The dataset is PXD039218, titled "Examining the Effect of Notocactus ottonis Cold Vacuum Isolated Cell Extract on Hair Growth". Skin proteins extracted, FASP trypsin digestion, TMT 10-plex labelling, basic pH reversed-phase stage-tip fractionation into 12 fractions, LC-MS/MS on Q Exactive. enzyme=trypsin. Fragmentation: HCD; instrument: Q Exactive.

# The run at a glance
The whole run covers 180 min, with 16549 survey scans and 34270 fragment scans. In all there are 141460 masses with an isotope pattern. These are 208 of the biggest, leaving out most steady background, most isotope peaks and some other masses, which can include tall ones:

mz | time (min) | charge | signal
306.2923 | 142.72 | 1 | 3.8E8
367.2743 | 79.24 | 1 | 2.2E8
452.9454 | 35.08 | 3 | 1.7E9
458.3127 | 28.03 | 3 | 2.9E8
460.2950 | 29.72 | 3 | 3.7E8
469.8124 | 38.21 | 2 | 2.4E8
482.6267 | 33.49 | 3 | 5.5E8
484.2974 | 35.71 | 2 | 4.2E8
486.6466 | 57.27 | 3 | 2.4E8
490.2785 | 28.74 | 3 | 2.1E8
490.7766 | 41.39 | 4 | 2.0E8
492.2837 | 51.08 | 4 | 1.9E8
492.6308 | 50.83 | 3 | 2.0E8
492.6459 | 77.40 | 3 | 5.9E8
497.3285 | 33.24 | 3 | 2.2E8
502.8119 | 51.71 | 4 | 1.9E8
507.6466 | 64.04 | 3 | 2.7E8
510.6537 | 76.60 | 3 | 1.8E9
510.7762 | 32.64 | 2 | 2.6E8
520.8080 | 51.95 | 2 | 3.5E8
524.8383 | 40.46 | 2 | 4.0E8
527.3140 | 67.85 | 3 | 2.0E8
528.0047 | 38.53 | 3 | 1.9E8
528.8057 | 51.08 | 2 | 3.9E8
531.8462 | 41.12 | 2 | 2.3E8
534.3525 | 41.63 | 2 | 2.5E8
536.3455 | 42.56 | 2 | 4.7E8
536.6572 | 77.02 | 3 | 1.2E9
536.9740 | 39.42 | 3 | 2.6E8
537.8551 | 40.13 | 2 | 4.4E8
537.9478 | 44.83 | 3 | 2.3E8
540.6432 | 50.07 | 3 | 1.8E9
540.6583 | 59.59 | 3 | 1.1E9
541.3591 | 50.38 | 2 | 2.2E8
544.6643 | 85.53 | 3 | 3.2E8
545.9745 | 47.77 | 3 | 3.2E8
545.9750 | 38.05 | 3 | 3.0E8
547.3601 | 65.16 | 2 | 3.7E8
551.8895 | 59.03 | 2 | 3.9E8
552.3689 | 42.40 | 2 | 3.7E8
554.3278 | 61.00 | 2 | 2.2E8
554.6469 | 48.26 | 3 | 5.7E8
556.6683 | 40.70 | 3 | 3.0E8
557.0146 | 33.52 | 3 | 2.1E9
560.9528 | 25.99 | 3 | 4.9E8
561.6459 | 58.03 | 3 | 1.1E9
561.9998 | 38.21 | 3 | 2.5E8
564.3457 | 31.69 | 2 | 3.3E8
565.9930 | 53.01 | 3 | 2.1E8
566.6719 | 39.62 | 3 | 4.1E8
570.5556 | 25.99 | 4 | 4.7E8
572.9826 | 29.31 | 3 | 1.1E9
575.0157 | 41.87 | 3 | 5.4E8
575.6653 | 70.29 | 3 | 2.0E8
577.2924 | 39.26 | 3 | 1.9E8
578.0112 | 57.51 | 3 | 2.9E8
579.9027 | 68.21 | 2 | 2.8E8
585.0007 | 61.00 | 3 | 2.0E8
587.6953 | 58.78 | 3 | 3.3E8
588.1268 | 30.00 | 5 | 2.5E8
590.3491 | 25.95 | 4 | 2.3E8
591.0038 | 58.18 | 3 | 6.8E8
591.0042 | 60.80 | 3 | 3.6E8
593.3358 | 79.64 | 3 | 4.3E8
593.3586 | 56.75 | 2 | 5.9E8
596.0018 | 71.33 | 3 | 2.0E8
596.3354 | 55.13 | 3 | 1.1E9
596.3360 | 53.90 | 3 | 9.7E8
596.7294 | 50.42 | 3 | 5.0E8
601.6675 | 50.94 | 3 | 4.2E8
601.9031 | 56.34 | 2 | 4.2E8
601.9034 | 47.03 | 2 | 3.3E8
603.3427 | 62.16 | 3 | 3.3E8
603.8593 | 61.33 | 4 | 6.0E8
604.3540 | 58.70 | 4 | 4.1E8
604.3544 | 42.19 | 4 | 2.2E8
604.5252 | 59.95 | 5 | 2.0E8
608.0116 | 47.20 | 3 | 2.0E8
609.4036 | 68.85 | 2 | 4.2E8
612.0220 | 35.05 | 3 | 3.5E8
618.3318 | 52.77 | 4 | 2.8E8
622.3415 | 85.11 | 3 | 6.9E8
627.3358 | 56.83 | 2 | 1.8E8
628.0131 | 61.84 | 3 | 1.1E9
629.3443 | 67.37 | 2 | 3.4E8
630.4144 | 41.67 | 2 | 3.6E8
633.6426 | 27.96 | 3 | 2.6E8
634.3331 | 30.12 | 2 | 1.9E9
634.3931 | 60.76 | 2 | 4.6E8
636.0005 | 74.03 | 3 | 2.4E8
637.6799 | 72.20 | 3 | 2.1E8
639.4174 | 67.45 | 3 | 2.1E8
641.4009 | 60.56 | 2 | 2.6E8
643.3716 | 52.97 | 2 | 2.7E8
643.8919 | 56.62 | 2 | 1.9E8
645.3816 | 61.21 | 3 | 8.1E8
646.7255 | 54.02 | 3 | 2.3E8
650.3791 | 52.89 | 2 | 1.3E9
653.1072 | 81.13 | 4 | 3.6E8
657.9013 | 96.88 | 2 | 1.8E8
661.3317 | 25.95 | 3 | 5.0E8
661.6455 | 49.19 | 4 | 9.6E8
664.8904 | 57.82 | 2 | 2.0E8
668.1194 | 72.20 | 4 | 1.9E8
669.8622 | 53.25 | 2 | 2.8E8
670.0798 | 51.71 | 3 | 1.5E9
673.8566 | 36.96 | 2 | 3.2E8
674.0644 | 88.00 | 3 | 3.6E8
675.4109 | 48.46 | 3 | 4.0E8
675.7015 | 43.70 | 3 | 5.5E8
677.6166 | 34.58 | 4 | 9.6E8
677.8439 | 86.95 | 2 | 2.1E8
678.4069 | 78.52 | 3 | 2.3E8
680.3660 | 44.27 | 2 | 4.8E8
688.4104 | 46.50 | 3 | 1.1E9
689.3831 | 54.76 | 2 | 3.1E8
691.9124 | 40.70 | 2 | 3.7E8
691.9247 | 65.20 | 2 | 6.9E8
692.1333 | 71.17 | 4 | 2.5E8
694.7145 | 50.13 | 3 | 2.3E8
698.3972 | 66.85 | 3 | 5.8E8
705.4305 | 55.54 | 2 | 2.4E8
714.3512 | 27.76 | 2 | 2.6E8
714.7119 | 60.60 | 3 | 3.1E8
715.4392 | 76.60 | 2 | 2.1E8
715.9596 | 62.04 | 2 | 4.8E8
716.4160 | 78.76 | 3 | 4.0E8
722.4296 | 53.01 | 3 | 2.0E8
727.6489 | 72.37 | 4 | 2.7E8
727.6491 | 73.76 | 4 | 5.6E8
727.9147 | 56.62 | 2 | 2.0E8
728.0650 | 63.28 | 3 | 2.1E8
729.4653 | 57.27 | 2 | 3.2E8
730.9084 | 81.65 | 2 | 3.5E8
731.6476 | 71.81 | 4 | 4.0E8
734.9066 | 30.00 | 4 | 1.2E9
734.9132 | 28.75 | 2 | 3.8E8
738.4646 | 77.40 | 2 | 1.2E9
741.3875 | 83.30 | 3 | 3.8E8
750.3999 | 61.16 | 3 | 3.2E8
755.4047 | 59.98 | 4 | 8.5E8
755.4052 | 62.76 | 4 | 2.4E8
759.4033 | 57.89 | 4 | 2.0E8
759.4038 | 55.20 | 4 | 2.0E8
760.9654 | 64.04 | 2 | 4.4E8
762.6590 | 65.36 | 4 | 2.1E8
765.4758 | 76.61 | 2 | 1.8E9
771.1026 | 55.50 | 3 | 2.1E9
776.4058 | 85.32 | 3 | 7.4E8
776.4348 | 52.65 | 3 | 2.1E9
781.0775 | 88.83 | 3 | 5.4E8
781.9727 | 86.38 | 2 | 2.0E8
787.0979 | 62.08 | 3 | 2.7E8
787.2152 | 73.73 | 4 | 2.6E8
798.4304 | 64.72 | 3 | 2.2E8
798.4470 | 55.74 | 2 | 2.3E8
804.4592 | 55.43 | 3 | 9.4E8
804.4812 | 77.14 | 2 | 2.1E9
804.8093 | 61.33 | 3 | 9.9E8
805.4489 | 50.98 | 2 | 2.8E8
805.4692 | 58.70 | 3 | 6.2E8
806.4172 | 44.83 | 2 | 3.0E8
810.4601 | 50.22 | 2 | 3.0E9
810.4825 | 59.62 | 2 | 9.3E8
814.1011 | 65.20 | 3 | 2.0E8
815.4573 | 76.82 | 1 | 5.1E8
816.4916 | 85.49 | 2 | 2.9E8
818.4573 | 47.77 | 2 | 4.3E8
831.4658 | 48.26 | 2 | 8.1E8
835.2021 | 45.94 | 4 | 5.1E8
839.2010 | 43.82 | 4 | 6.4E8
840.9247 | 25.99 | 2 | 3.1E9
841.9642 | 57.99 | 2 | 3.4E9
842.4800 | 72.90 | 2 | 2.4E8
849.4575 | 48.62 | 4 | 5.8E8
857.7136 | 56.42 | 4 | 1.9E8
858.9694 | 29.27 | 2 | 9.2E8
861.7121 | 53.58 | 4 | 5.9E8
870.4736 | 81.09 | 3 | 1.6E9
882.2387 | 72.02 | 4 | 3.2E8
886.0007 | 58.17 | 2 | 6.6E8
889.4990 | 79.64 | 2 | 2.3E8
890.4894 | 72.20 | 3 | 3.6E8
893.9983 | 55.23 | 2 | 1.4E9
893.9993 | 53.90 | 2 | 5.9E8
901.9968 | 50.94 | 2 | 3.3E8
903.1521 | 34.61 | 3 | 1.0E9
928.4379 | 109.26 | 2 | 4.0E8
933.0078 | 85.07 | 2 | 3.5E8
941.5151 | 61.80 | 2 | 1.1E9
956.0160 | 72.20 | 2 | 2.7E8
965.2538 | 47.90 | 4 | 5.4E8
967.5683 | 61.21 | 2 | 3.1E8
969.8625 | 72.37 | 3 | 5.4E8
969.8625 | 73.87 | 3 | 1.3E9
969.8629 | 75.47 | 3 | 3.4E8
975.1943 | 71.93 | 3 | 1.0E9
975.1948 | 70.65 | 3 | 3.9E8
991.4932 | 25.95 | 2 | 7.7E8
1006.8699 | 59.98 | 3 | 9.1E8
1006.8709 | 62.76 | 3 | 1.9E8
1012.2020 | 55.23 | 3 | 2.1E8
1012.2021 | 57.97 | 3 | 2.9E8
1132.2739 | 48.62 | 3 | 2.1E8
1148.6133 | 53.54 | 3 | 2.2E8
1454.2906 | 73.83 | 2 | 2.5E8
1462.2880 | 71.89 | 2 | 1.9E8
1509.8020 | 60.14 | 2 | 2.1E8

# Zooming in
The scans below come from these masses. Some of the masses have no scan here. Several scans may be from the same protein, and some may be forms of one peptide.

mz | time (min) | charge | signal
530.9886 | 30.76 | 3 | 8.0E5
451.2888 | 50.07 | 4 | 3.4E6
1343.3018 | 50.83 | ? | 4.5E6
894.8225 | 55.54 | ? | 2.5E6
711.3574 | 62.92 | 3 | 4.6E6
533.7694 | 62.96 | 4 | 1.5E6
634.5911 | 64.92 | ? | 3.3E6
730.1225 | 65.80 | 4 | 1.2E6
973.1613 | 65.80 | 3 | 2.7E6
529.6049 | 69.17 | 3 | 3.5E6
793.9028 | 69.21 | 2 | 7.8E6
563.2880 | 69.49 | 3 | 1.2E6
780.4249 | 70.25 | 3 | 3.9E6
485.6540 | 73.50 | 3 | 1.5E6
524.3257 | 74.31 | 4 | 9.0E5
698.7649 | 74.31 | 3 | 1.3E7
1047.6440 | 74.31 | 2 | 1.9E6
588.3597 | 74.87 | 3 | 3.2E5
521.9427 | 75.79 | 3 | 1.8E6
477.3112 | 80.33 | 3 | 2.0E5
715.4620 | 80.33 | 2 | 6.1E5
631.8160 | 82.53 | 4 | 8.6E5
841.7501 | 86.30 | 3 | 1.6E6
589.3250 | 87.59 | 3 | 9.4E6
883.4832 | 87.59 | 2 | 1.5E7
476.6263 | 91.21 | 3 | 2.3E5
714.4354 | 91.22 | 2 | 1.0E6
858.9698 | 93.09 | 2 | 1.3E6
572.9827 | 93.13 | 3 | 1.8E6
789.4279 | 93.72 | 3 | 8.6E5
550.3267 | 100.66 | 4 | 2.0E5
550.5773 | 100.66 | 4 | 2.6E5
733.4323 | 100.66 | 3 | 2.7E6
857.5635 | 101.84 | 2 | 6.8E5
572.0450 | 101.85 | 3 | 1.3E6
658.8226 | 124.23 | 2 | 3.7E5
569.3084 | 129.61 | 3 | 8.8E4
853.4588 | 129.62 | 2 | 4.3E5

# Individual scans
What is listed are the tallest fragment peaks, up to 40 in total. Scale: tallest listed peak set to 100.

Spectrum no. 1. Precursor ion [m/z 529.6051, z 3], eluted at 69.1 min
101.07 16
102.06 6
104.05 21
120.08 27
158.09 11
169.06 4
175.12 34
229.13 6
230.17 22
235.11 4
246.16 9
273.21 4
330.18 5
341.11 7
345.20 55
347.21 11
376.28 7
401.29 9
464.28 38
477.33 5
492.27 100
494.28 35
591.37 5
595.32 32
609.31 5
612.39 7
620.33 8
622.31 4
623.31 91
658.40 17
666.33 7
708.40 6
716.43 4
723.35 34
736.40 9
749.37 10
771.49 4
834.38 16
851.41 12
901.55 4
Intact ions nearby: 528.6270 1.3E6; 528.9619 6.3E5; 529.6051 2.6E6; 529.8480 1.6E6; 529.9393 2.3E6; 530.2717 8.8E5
Peak labels:
immonium Q: 101.07
immonium M: 104.05
immonium F: 120.08
y1-NH3: 158.09
y1: 175.12
y2-NH3: 229.13
tag ion: 230.17
y2: 246.16
y3-NH3: 330.18
b1: 345.20
y3: 347.21
a2: 464.28
b2: 492.27
y4: 494.28
a3: 595.32
y5: 609.31
b3: 623.31
y6: 666.33
a4: 708.40
y7: 723.35
b4: 736.40
y8-NH3: 834.38
y8: 851.41
Proposed peptide: (+229.16)-DFMIQGGDFTAR - almost certain, 99%
From: Peptidyl-prolyl cis-trans isomerase C (Ppic, P30412, Mus musculus)

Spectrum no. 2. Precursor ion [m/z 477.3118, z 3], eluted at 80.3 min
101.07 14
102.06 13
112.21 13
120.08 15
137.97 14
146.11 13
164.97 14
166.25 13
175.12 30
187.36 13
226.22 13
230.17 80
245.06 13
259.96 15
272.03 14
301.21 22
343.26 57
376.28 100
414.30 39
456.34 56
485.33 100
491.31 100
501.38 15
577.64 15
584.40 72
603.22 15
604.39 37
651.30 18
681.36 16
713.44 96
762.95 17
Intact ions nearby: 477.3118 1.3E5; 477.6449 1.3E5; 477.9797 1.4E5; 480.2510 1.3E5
Peak labels:
immonium E: 102.06
tag ion: 230.17
b1: 301.21
y1: 376.28
b2: 414.30
b3: 485.33
y2: 491.31
b4: 584.40
y3: 604.39
b5: 713.44
Proposed peptide: (+229.16)-ALAVELLDK(+229.16) - almost certain, 99%
From: Mitogen-activated protein kinase kinase kinase kinase 5 (Map4k5, Q8BPM2, Mus musculus)

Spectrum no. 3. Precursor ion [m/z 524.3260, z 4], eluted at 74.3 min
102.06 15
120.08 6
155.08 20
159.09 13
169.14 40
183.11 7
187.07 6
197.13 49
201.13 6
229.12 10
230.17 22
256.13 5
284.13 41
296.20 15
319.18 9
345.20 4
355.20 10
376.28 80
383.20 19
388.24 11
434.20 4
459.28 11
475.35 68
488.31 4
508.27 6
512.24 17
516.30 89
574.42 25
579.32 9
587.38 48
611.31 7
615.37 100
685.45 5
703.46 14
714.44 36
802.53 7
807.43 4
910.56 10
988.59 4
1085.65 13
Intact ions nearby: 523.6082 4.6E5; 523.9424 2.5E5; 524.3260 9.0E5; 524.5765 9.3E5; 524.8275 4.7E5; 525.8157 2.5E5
Peak labels:
immonium E: 102.06
internal-PG: 155.08
internal-VP-CO: 169.14
internal-GE: 187.07
internal-VP: 197.13
internal-EV-CO: 201.13
internal-EV: 229.12
tag ion: 230.17
internal-PGE: 284.13
internal-VVP: 296.20
y1: 376.28
internal-VPGE: 383.20
b2: 388.24
b3: 459.28
y2: 475.35
a4: 488.31
internal-PGEVE: 512.24
b4: 516.30
y3: 574.42
internal-PVVPGE: 579.32
a5: 587.38
internal-PGEVEV: 611.31
b5: 615.37
y4-H2O: 685.45
y4: 703.46
b6: 714.44
y5: 802.53
b8: 910.56
y7: 988.59
y8: 1085.65
Proposed peptide: (+229.16)-GTAGVVPVVPGEVEVVK(+229.16) - almost certain, 99%
From: Mitogen-activated protein kinase 3 (Mapk3, Q63844, Mus musculus)

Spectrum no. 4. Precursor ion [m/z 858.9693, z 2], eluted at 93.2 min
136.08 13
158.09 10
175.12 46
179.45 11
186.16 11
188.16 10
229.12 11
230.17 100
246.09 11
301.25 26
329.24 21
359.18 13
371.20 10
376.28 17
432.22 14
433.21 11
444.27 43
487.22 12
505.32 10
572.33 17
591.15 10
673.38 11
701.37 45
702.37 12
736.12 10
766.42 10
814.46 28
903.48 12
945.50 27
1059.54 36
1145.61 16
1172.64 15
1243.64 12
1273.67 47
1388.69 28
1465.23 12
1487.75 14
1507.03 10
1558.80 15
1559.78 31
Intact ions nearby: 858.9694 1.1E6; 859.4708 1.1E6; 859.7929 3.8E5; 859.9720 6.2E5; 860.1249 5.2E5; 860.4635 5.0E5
Peak labels:
y1-NH3: 158.09
y1: 175.12
tag ion: 230.17
internal-MN: 246.09
a1: 301.25
b1: 329.24
internal-IMN: 359.18
internal-QEI: 371.20
y3: 432.22
b2: 444.27
b3: 572.33
a4: 673.38
b4: 701.37
b5: 814.46
y7: 903.48
b6: 945.50
b7: 1059.54
y9: 1145.61
b8: 1172.64
y10: 1273.67
y11: 1388.69
Proposed peptide: (+229.16)-VDQEIMNIIQER - almost certain, 99%
From: NADH dehydrogenase [ubiquinone] 1 beta subcomplex subunit 10 (Ndufb10, Q9DCS9, Mus musculus)

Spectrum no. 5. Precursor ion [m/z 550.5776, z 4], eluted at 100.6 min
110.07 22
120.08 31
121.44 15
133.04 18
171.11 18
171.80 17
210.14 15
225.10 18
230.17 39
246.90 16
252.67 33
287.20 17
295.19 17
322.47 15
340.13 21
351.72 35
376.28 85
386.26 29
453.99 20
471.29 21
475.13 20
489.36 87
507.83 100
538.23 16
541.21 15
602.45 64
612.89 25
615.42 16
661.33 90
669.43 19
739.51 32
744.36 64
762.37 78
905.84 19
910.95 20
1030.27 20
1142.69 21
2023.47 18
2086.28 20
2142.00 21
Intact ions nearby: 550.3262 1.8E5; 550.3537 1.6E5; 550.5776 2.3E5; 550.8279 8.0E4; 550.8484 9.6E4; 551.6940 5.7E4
Peak labels:
immonium H: 110.07
immonium C(cam): 133.04
internal-LG: 171.11
internal-SH: 225.10
tag ion: 230.17
b1: 287.20
internal-DSH: 340.13
y1: 376.28
b2: 386.26
y6^2: 471.29
y2: 489.36
y3: 602.45
y9^2: 612.89
b4: 661.33
y10^2: 669.43
y4: 739.51
b5-H2O: 744.36
b5: 762.37
Proposed peptide: (+229.16)-GVC(+57.02)DTVLGLLDSHLIK(+229.16) at M+1 - almost certain, 99%
From: 14-3-3 protein sigma (Sfn, O70456, Mus musculus)

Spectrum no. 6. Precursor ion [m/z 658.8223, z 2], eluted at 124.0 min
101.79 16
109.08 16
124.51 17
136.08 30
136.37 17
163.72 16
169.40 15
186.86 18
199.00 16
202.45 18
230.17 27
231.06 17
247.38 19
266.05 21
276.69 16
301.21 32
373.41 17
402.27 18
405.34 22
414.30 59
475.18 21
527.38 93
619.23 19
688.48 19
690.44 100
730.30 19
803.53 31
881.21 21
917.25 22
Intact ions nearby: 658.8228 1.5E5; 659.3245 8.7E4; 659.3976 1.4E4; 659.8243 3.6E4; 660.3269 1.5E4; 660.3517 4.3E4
Peak labels: none made
Proposed peptide: no confident match

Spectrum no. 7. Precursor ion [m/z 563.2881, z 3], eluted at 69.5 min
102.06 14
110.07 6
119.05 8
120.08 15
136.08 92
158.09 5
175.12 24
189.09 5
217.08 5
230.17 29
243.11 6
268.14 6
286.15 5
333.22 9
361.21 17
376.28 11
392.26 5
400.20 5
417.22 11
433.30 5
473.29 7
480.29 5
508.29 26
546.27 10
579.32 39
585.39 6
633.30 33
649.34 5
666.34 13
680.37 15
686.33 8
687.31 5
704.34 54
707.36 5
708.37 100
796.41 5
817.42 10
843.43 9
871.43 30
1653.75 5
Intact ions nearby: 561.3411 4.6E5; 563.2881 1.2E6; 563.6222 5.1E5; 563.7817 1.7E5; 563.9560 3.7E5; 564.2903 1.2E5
Peak labels:
immonium E: 102.06
immonium F: 120.08
immonium Y: 136.08
y1-NH3: 158.09
y1: 175.12
internal-SE-CO: 189.09
internal-SE: 217.08
tag ion: 230.17
internal-NQ: 243.11
y2-NH3: 286.15
a1: 333.22
b1: 361.21
y3-NH3: 400.20
y3: 417.22
a2: 480.29
b2: 508.29
y4: 546.27
b3: 579.32
y5: 633.30
a4: 680.37
y6-H2O: 686.33
y6-NH3: 687.31
y6: 704.34
b4: 708.37
y7: 817.42
a5: 843.43
b5: 871.43
Proposed peptide: (+229.16)-MFAEYLASENQR - almost certain, 99%
From: Coatomer subunit epsilon (Cope, O89079, Mus musculus)

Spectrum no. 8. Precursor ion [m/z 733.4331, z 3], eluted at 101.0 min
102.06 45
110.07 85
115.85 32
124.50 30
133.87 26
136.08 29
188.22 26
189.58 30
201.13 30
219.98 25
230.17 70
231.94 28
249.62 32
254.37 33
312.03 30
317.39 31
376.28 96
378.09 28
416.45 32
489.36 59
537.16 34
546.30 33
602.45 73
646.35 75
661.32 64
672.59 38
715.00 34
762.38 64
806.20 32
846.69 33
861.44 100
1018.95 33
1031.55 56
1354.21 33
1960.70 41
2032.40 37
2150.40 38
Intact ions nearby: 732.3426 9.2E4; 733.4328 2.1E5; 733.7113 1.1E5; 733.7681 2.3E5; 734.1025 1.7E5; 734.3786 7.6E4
Peak labels:
immonium H: 110.07
tag ion: 230.17
y1: 376.28
y2: 489.36
b3: 546.30
y3: 602.45
b4: 661.32
b5: 762.38
b6: 861.44
b8: 1031.55
Proposed peptide: (+229.16)-GVC(+57.02)DTVLGLLDSHLIK(+229.16) - almost certain, 99%
From: 14-3-3 protein sigma (Sfn, O70456, Mus musculus)

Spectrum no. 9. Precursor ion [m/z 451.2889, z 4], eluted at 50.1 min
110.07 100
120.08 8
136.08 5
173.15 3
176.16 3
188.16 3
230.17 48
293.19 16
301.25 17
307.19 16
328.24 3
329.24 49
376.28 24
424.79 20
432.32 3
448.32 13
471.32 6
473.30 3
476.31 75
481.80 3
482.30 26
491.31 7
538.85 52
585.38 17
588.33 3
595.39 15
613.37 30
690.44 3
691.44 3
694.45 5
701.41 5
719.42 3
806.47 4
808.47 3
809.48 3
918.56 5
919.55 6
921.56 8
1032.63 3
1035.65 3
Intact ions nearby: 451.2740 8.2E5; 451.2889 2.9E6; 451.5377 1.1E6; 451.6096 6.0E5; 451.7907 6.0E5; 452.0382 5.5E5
Peak labels:
immonium H: 110.07
immonium F: 120.08
tag ion: 230.17
a1: 301.25
b3^2: 307.19
b1: 329.24
y1: 376.28
y3^2: 424.79
a2: 448.32
y2-H2O: 473.30
b2: 476.31
y4^2: 482.30
y2: 491.31
y5^2: 538.85
a3: 585.38
internal-DK(+229.16)D: 588.33
y6^2: 595.39
b3: 613.37
internal-LDK(+229.16)D: 701.41
Proposed peptide: (+229.16)-VFHILDK(+229.16)DK(+229.16) - almost certain, 99%
From: Parvalbumin alpha (Pvalb, P32848, Mus musculus)

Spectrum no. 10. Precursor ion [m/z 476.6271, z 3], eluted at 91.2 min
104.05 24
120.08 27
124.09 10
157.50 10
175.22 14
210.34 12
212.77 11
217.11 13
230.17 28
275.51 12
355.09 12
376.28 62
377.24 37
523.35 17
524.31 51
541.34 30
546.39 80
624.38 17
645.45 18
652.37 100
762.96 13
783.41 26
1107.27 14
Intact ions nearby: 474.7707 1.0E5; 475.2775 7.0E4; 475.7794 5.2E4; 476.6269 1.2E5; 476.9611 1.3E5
Peak labels:
immonium M: 104.05
immonium F: 120.08
tag ion: 230.17
y1: 376.28
b1: 377.24
b2: 524.31
y3: 546.39
a3: 624.38
y4: 645.45
b3: 652.37
b4: 783.41
Proposed peptide: (+229.16)-FFQMVGLK(+229.16) - almost certain, 99%
From: Parvalbumin alpha (Pvalb, P32848, Mus musculus)

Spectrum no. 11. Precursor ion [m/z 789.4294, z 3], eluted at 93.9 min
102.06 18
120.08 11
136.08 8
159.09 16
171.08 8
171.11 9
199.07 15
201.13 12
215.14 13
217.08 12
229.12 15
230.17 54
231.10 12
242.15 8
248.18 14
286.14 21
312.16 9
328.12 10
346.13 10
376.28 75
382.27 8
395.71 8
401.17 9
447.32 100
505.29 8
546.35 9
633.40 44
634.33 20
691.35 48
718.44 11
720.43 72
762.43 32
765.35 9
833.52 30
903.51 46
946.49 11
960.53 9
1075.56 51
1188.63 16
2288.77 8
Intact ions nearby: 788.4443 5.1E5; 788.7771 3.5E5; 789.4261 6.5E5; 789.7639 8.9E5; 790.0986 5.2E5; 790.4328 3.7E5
Peak labels:
immonium E: 102.06
immonium W: 159.09
internal-IG: 171.11
internal-SE-H2O: 199.07
internal-IS: 201.13
internal-SE: 217.08
internal-DL: 229.12
tag ion: 230.17
internal-TE: 231.10
internal-EGV: 286.14
internal-DTE-H2O: 328.12
internal-DTE: 346.13
y1: 376.28
internal-GDLD: 401.17
y2: 447.32
b3: 505.29
y3: 633.40
b4: 634.33
b5: 691.35
y4: 720.43
y5: 833.52
b7: 903.51
b8: 960.53
b9: 1075.56
b10: 1188.63
Proposed peptide: (+229.16)-STSEGVIGDLDTEISWAK(+229.16) - almost certain, 99%
From: Utrophin (Utrn, E9Q6R7, Mus musculus)

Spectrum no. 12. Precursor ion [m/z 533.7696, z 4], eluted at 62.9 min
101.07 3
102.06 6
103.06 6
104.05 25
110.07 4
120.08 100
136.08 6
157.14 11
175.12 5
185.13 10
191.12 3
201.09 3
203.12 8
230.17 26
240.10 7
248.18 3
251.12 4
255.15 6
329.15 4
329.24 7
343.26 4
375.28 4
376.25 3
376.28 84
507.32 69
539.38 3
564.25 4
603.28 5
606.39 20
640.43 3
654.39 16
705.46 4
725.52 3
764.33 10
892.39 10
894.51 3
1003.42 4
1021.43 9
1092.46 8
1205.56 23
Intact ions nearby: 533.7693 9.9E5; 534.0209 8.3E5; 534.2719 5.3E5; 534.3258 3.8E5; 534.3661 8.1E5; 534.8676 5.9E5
Peak labels:
immonium Q: 101.07
immonium E: 102.06
immonium M: 104.05
immonium F: 120.08
immonium Y: 136.08
a2: 157.14
b2: 185.13
internal-AE: 201.09
tag ion: 230.17
internal-AEQ: 329.15
y1: 376.28
y2: 507.32
internal-RYED: 564.25
b10^2: 603.28
y3: 654.39
b10: 1205.56
Proposed peptide: LAEQAERYEDMAAFMK(+229.16) - highly likely, 90%
From: 14-3-3 protein sigma (Sfn, O70456, Mus musculus)

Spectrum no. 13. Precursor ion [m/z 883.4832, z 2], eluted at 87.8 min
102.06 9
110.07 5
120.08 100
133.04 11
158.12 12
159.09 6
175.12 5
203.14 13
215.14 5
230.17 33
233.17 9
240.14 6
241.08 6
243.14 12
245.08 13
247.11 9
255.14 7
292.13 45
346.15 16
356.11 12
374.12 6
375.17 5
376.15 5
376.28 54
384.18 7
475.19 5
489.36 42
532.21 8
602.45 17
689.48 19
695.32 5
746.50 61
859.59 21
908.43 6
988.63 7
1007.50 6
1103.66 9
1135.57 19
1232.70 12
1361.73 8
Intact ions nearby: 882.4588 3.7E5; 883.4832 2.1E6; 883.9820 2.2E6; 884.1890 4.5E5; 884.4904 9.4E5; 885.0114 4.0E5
Peak labels:
immonium E: 102.06
immonium F: 120.08
internal-IE-CO: 215.14
tag ion: 230.17
internal-IE: 243.14
internal-ED: 245.08
b3: 292.13
internal-EED-H2O: 356.11
internal-EED: 374.12
y1: 376.28
y2: 489.36
y3: 602.45
y4: 689.48
y5: 746.50
y6: 859.59
y7: 988.63
y8: 1103.66
y9: 1232.70
Proposed peptide: SGFIEEDELGSILK(+229.16) - almost certain, 99%
From: Parvalbumin alpha (Pvalb, P32848, Mus musculus)

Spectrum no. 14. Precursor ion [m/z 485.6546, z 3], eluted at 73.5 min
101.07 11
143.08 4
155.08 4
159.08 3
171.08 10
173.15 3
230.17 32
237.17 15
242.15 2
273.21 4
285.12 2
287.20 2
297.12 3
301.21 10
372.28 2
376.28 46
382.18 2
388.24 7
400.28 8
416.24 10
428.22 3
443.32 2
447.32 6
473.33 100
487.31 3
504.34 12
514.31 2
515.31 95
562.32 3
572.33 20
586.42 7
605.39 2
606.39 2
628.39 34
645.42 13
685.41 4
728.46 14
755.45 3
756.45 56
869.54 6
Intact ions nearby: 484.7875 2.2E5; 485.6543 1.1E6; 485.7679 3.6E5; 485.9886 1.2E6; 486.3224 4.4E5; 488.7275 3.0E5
Peak labels:
immonium Q: 101.07
tag ion: 230.17
y2^2: 237.17
internal-LQ: 242.15
a1: 273.21
b1: 301.21
a2: 372.28
y1: 376.28
b2: 400.28
y2: 473.33
a3: 487.31
b3: 515.31
y3: 586.42
b4: 628.39
a5: 728.46
b5: 756.45
b6: 869.54
Proposed peptide: (+229.16)-AVDLQILPK(+229.16) - almost certain, 99%
From: Large ribosomal subunit protein eL6 (Rpl6, P47911, Mus musculus)

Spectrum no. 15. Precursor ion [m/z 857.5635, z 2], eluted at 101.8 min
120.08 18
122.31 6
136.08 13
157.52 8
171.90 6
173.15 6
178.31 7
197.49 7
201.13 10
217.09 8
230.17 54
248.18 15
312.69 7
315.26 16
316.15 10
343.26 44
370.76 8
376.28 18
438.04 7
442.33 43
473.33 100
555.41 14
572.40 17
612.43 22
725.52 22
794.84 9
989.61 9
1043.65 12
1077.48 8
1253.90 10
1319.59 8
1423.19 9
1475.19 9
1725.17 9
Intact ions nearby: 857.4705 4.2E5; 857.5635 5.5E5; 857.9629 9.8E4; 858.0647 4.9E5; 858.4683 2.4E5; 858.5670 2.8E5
Peak labels:
immonium F: 120.08
tag ion: 230.17
a1: 315.26
b1: 343.26
y1: 376.28
b2: 442.33
y2: 473.33
b3: 555.41
y3: 572.40
b4: 612.43
b5: 725.52
y7: 989.61
b8: 1043.65
Proposed peptide: (+229.16)-IVIGLFGNVVPK(+229.16) - almost certain, 99%
From: Peptidyl-prolyl cis-trans isomerase C (Ppic, P30412, Mus musculus)

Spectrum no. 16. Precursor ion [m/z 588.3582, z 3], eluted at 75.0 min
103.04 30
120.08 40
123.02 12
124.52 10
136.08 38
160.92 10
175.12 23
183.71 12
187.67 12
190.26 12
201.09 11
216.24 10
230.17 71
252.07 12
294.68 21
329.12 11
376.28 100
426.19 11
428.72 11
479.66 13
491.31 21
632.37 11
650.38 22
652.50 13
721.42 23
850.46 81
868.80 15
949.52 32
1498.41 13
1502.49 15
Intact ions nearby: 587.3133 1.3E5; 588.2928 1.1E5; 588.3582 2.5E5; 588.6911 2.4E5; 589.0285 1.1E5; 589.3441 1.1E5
Peak labels:
immonium Y: 136.08
internal-AE: 201.09
tag ion: 230.17
y3^2: 294.68
y1: 376.28
y2: 491.31
b4-H2O: 632.37
b4: 650.38
b5: 721.42
b6: 850.46
b7: 949.52
Proposed peptide: (+229.16)-VGYTAEVLLPDK(+229.16) - almost certain, 99%
From: SEC14-like protein 4 (Sec14l4, Q8R0F9, Mus musculus)

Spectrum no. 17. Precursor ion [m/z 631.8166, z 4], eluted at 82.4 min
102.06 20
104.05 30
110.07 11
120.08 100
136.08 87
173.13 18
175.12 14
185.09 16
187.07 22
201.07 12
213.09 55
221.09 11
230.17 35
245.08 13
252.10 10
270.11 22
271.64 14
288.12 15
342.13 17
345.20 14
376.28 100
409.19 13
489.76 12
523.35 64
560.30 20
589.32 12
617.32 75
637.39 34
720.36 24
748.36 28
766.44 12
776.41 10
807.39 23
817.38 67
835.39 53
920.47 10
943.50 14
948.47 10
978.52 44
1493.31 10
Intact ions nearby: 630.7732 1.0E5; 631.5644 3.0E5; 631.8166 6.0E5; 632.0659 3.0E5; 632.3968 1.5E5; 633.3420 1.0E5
Peak labels:
immonium E: 102.06
immonium M: 104.05
immonium F: 120.08
immonium Y: 136.08
internal-PD-CO: 185.09
internal-GE: 187.07
internal-PD: 213.09
internal-YG: 221.09
tag ion: 230.17
internal-DE: 245.08
internal-GET-H2O: 270.11
internal-GET: 288.12
internal-PDE: 342.13
b1: 345.20
y1: 376.28
y6^2: 489.76
y2: 523.35
b4: 560.30
a5: 589.32
b5: 617.32
y3: 637.39
a6: 720.36
b6: 748.36
y4: 766.44
a7: 807.39
b7-H2O: 817.38
b7: 835.39
b8: 948.47
y6: 978.52
Proposed peptide: (+229.16)-DGTGGMSIYGETFPDENFK(+229.16) at M+1 - almost certain, 99%
From: Peptidyl-prolyl cis-trans isomerase C (Ppic, P30412, Mus musculus)

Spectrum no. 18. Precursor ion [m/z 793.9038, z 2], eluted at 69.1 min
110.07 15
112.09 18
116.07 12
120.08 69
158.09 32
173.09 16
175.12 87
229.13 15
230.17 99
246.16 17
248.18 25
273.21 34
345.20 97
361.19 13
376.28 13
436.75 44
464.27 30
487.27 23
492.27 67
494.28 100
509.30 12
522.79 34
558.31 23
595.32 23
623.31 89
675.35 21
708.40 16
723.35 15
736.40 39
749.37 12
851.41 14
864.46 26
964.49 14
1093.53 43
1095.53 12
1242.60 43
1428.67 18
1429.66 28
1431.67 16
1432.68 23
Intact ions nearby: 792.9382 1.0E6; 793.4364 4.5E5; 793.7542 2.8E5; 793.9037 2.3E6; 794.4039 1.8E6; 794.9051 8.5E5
The same neutral mass as scan 1, in a different charge state and at about the same time. Recurring here: scan 1's b2, b3, b4, y1, y2, y4, y7 and y8.
Peak labels:
immonium R-NH3: 112.09
immonium F: 120.08
y1-NH3: 158.09
internal-TA: 173.09
y1: 175.12
y2-NH3: 229.13
tag ion: 230.17
y2: 246.16
b1: 345.20
a2: 464.27
b2: 492.27
y4: 494.28
a3: 595.32
b3: 623.31
a4: 708.40
y7: 723.35
b4: 736.40
y8: 851.41
b5: 864.46
y9: 964.49
b8: 1093.53
y10: 1095.53
y11: 1242.60
Proposed peptide: (+229.16)-DFMIQGGDFTAR - almost certain, 99%
From: Peptidyl-prolyl cis-trans isomerase C (Ppic, P30412, Mus musculus)

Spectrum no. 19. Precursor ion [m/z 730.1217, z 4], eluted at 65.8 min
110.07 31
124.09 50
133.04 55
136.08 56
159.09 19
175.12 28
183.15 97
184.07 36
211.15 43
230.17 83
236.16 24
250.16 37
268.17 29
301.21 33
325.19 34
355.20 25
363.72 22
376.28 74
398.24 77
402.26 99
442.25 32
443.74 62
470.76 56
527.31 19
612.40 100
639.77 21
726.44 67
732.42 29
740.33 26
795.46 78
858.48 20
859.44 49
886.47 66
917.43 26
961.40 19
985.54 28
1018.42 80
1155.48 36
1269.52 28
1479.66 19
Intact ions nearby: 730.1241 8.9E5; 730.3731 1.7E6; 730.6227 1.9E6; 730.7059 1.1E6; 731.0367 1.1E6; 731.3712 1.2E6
Peak labels:
immonium H: 110.07
immonium C(cam): 133.04
immonium Y: 136.08
y1: 175.12
internal-PL-CO: 183.15
internal-PL: 211.15
tag ion: 230.17
internal-PLG: 268.17
b1: 301.21
internal-PLN: 325.19
internal-PLGS: 355.20
b2: 402.26
b4: 612.40
b5: 726.44
y13^2: 740.33
a6: 858.48
b6: 886.47
y17^2: 917.43
y8: 961.40
b7: 985.54
y9: 1018.42
y10: 1155.48
y11: 1269.52
y13: 1479.66
Proposed peptide: (+229.16)-ATPLNC(+57.02)VVPLGSPLNHGC(+57.02)GTMYSSR - almost certain, 99%
From: Keratin-associated protein 7-1 (Krtap7-1, Q9D3I6, Mus musculus) (or a close relative)

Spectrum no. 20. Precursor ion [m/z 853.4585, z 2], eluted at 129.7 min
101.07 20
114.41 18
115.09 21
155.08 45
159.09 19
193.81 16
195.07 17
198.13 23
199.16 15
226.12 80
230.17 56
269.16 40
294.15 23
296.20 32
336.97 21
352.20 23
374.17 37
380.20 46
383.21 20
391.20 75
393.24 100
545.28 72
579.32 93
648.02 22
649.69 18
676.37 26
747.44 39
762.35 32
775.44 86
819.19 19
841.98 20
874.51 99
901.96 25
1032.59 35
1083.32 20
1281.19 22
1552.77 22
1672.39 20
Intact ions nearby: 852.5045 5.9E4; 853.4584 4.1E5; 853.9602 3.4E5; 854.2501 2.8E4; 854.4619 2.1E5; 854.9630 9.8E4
Peak labels:
immonium Q: 101.07
internal-PG: 155.08
immonium W: 159.09
internal-PQ-CO: 198.13
internal-PQ: 226.12
tag ion: 230.17
y2: 294.15
internal-PVV: 296.20
y3-NH3: 374.17
internal-PGPQ: 380.20
internal-WPV: 383.21
y3: 391.20
b1: 393.24
y5: 545.28
b2: 579.32
b3: 676.37
a4: 747.44
b4: 775.44
b5: 874.51
Proposed peptide: (+229.16)-YWPVVWTPGPQF - almost certain, 99%
From: non-specific serine/threonine protein kinase (Csnk1e, Q3TYE1, Mus musculus)

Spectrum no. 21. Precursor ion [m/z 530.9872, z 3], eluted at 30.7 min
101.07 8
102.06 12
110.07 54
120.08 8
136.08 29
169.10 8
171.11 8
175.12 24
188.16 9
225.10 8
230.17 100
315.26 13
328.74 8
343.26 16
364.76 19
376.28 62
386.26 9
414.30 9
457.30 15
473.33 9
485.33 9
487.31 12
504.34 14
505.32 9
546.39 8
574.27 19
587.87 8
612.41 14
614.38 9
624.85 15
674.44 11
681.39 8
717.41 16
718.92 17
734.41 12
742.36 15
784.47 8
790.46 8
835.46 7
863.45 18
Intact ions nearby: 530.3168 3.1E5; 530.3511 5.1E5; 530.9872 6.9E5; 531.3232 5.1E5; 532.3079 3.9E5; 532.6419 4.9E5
Peak labels:
immonium E: 102.06
immonium Y: 136.08
y1: 175.12
tag ion: 230.17
a1: 315.26
b1: 343.26
y4^2: 364.76
b2: 457.30
y3-NH3: 612.41
y9^2: 624.85
b5: 734.41
a6: 835.46
b6: 863.45
Proposed peptide: (+229.16)-INYGGEVPK(+229.16)R - highly likely, 95%
From: SEC14-like protein 4 (Sec14l4, Q8R0F9, Mus musculus)

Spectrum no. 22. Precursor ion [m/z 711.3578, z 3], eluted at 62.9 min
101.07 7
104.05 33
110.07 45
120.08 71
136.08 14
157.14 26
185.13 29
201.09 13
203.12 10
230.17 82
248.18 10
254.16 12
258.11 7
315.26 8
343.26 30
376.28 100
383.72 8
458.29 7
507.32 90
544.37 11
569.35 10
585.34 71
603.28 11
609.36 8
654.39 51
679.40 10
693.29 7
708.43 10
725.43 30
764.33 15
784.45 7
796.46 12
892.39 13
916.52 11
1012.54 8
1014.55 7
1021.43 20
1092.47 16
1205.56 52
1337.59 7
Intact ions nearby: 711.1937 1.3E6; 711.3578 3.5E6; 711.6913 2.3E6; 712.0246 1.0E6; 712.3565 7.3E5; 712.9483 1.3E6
The same neutral mass as scan 12, in a different charge state and at about the same time. Recurring here: scan 12's b2, b10, b10^2, y1, y2 and y3.
Peak labels:
immonium Q: 101.07
immonium M: 104.05
immonium F: 120.08
immonium Y: 136.08
a2: 157.14
b2: 185.13
internal-AE: 201.09
tag ion: 230.17
y2^2: 254.16
internal-EQ: 258.11
y1: 376.28
y2: 507.32
b10^2: 603.28
y3: 654.39
y4: 725.43
y5: 796.46
b10: 1205.56
Proposed peptide: LAEQAERYEDMAAFMK(+229.16) - highly likely, 90%
From: 14-3-3 protein sigma (Sfn, O70456, Mus musculus)

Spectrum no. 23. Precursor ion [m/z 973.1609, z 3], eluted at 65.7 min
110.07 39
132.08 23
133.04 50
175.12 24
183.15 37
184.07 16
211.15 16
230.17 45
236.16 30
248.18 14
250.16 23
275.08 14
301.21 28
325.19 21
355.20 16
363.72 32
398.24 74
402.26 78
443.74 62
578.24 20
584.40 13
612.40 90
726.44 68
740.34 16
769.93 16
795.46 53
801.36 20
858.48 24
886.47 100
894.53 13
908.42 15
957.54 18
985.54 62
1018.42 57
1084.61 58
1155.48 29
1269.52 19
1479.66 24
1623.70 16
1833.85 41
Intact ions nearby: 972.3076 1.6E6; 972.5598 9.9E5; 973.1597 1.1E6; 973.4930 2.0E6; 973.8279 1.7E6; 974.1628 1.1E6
The same neutral mass as scan 19, in a different charge state and at about the same time. Recurring here: that scan's b6, b7, y1, y9, y10, y11, y13 and y13^2.
Peak labels:
immonium H: 110.07
immonium C(cam): 133.04
y1: 175.12
internal-PL-CO: 183.15
internal-PL: 211.15
tag ion: 230.17
internal-NC(+57.02): 275.08
b1: 301.21
internal-PLN: 325.19
internal-PLGS: 355.20
b2: 402.26
y10^2: 578.24
a4: 584.40
b4: 612.40
b5: 726.44
y13^2: 740.34
y7: 801.36
a6: 858.48
b6: 886.47
y17-H2O^2: 908.42
a7: 957.54
b7: 985.54
y9: 1018.42
b8: 1084.61
y10: 1155.48
y11: 1269.52
y13: 1479.66
y17: 1833.85
Proposed peptide: (+229.16)-ATPLNC(+57.02)VVPLGSPLNHGC(+57.02)GTMYSSR - almost certain, 99%
From: Keratin-associated protein 7-1 (Krtap7-1, Q9D3I6, Mus musculus) (or a close relative)

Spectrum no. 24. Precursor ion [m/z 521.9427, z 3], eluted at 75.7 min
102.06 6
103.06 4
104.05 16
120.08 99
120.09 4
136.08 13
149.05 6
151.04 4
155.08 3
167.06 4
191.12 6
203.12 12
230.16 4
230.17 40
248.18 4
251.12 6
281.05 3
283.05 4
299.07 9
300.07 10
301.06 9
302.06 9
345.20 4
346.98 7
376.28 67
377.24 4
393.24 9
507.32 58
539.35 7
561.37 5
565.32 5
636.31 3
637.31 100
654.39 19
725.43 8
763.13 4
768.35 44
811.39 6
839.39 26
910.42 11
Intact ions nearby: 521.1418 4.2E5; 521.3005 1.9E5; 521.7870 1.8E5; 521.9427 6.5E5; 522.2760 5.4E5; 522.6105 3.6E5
Against scan 12, this peptide measures about 568.24 Da lighter. Shared peaks include that scan's y1, y2 and y3. Moved by the same mass: that scan's b10 to 637.31 (b3 here).
Peak labels:
immonium E: 102.06
immonium M: 104.05
immonium F: 120.08
immonium Y: 136.08
tag ion: 230.17
y1: 376.28
b1: 393.24
y2: 507.32
b3: 637.31
y3: 654.39
y4: 725.43
b4: 768.35
a5: 811.39
b5: 839.39
b6: 910.42
Proposed peptide: (+229.16)-YEDMAAFMK(+229.16) - almost certain, 99%
From: 14-3-3 protein sigma (Sfn, O70456, Mus musculus)

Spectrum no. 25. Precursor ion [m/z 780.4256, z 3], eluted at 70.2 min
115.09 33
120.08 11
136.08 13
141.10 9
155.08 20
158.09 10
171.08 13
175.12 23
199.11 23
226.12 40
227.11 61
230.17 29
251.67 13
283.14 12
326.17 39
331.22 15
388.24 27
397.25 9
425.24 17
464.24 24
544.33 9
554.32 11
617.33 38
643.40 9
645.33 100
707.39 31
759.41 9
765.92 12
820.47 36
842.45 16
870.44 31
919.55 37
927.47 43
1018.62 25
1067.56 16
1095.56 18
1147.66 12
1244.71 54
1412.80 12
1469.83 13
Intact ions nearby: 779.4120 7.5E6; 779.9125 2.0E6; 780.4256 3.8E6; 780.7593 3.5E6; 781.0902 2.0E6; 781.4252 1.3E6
Peak labels:
immonium Y: 136.08
internal-GP: 155.08
y1-NH3: 158.09
y1: 175.12
internal-PE-CO: 199.11
internal-PQ: 226.12
internal-PE: 227.11
tag ion: 230.17
internal-PQG: 283.14
internal-PEV: 326.17
b1: 331.22
b2: 388.24
internal-PEVV: 425.24
y4: 544.33
a4: 617.33
b4: 645.33
y5: 707.39
y6: 820.47
a6: 842.45
b6: 870.44
y7: 919.55
b7: 927.47
y8: 1018.62
a9: 1067.56
b9: 1095.56
y9: 1147.66
y10: 1244.71
y12: 1412.80
y13: 1469.83
Proposed peptide: (+229.16)-TGPC(+57.02)PQGPAPEVVIYQQLR - almost certain, 99%
From: Prostaglandin reductase 1 (Ptgr1, Q91YR9, Mus musculus)

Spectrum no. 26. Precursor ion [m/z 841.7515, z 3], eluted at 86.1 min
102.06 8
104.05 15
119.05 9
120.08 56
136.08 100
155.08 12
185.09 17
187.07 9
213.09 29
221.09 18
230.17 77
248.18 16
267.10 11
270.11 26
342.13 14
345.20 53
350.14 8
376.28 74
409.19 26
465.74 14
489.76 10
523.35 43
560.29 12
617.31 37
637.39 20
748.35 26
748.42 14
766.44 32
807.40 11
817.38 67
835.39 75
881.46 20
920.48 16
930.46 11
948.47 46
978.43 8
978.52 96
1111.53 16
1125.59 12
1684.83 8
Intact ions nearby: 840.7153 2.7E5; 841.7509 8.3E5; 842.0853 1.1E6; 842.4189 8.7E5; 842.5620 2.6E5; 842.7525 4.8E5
Peak labels:
immonium E: 102.06
immonium M: 104.05
immonium F: 120.08
immonium Y: 136.08
internal-PD-CO: 185.09
internal-GE: 187.07
internal-PD: 213.09
internal-YG: 221.09
tag ion: 230.17
internal-PDE: 342.13
b1: 345.20
internal-YGE: 350.14
y1: 376.28
y6^2: 489.76
y2: 523.35
b4: 560.29
b5: 617.31
y3: 637.39
b6: 748.35
y4-H2O: 748.42
y4: 766.44
a7: 807.40
b7-H2O: 817.38
b7: 835.39
y5: 881.46
a8: 920.48
b8-H2O: 930.46
b8: 948.47
y6: 978.52
b9: 1111.53
y7: 1125.59
Proposed peptide: (+229.16)-DGTGGMSIYGETFPDENFK(+229.16) - almost certain, 99%
From: Peptidyl-prolyl cis-trans isomerase C (Ppic, P30412, Mus musculus)

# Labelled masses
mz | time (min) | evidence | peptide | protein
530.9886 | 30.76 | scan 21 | (+229.16)-INYGGEVPK(+229.16)R | Sec14l4
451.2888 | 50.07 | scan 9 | (+229.16)-VFHILDK(+229.16)DK(+229.16) | Pvalb
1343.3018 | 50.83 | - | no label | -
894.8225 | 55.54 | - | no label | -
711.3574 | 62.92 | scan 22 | LAEQAERYEDMAAFMK(+229.16) | Sfn
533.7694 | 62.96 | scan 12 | LAEQAERYEDMAAFMK(+229.16) | Sfn
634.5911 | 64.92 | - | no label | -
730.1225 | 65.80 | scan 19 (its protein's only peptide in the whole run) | (+229.16)-ATPLNC(+57.02)VVPLGSPLNHGC(+57.02)GTMYSSR | Krtap7-1 (or a close relative) (rests on one peptide)
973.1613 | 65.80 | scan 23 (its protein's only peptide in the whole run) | (+229.16)-ATPLNC(+57.02)VVPLGSPLNHGC(+57.02)GTMYSSR | Krtap7-1 (or a close relative) (rests on one peptide)
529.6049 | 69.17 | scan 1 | (+229.16)-DFMIQGGDFTAR | Ppic
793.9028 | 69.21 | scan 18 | (+229.16)-DFMIQGGDFTAR | Ppic
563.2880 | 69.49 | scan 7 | (+229.16)-MFAEYLASENQR | Cope
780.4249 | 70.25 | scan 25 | (+229.16)-TGPC(+57.02)PQGPAPEVVIYQQLR | Ptgr1
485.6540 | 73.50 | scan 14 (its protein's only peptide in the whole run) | (+229.16)-AVDLQILPK(+229.16) | Rpl6 (rests on one peptide)
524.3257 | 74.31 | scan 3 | (+229.16)-GTAGVVPVVPGEVEVVK(+229.16) | Mapk3
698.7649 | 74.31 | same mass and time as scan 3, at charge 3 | (+229.16)-GTAGVVPVVPGEVEVVK(+229.16) | Mapk3
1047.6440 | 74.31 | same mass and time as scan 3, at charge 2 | (+229.16)-GTAGVVPVVPGEVEVVK(+229.16) | Mapk3
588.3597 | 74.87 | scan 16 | (+229.16)-VGYTAEVLLPDK(+229.16) | Sec14l4
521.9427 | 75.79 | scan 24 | (+229.16)-YEDMAAFMK(+229.16) | Sfn
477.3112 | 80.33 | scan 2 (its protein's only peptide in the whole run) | (+229.16)-ALAVELLDK(+229.16) | Map4k5 (rests on one peptide)
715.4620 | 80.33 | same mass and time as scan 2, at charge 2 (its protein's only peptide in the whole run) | (+229.16)-ALAVELLDK(+229.16) | Map4k5 (rests on one peptide)
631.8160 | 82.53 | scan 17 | (+229.16)-DGTGGMSIYGETFPDENFK(+229.16) at M+1 | Ppic
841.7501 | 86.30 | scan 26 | (+229.16)-DGTGGMSIYGETFPDENFK(+229.16) | Ppic
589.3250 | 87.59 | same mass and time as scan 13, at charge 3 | SGFIEEDELGSILK(+229.16) | Pvalb
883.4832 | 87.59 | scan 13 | SGFIEEDELGSILK(+229.16) | Pvalb
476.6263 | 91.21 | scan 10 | (+229.16)-FFQMVGLK(+229.16) | Pvalb
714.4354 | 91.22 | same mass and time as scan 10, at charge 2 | (+229.16)-FFQMVGLK(+229.16) | Pvalb
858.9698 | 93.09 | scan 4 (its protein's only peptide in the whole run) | (+229.16)-VDQEIMNIIQER | Ndufb10 (rests on one peptide)
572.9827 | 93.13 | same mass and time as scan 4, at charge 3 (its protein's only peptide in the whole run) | (+229.16)-VDQEIMNIIQER | Ndufb10 (rests on one peptide)
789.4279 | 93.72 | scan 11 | (+229.16)-STSEGVIGDLDTEISWAK(+229.16) | Utrn
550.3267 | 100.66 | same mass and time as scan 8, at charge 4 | (+229.16)-GVC(+57.02)DTVLGLLDSHLIK(+229.16) | Sfn
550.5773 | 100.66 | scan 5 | (+229.16)-GVC(+57.02)DTVLGLLDSHLIK(+229.16) at M+1 | Sfn
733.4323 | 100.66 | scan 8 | (+229.16)-GVC(+57.02)DTVLGLLDSHLIK(+229.16) | Sfn
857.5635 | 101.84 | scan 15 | (+229.16)-IVIGLFGNVVPK(+229.16) | Ppic
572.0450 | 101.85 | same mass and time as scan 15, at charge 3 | (+229.16)-IVIGLFGNVVPK(+229.16) | Ppic
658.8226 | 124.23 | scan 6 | no label | -
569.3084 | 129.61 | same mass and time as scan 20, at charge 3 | (+229.16)-YWPVVWTPGPQF | Csnk1e
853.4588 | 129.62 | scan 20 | (+229.16)-YWPVVWTPGPQF | Csnk1e

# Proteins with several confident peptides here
- Scans 1, 15, 17, 18 and 26: 3 peptides of Peptidyl-prolyl cis-trans isomerase C (Ppic, P30412, Mus musculus). These scans cover residues 54-65 and 93-123 of its 212 residues.
- Scans 5, 8, 12, 22 and 24: 3 peptides of 14-3-3 protein sigma (Sfn, O70456, Mus musculus). These scans cover residues 12-27 and 94-109 of its 248 residues.
- Scans 9, 10 and 13: 3 peptides of Parvalbumin alpha (Pvalb, P32848, Mus musculus). These scans cover residues 30-37 and 47-69 of its 110 residues.
- Scans 16 and 21: 2 peptides of SEC14-like protein 4 (Sec14l4, Q8R0F9, Mus musculus). These scans cover residues 258-267 and 377-388 of its 403 residues.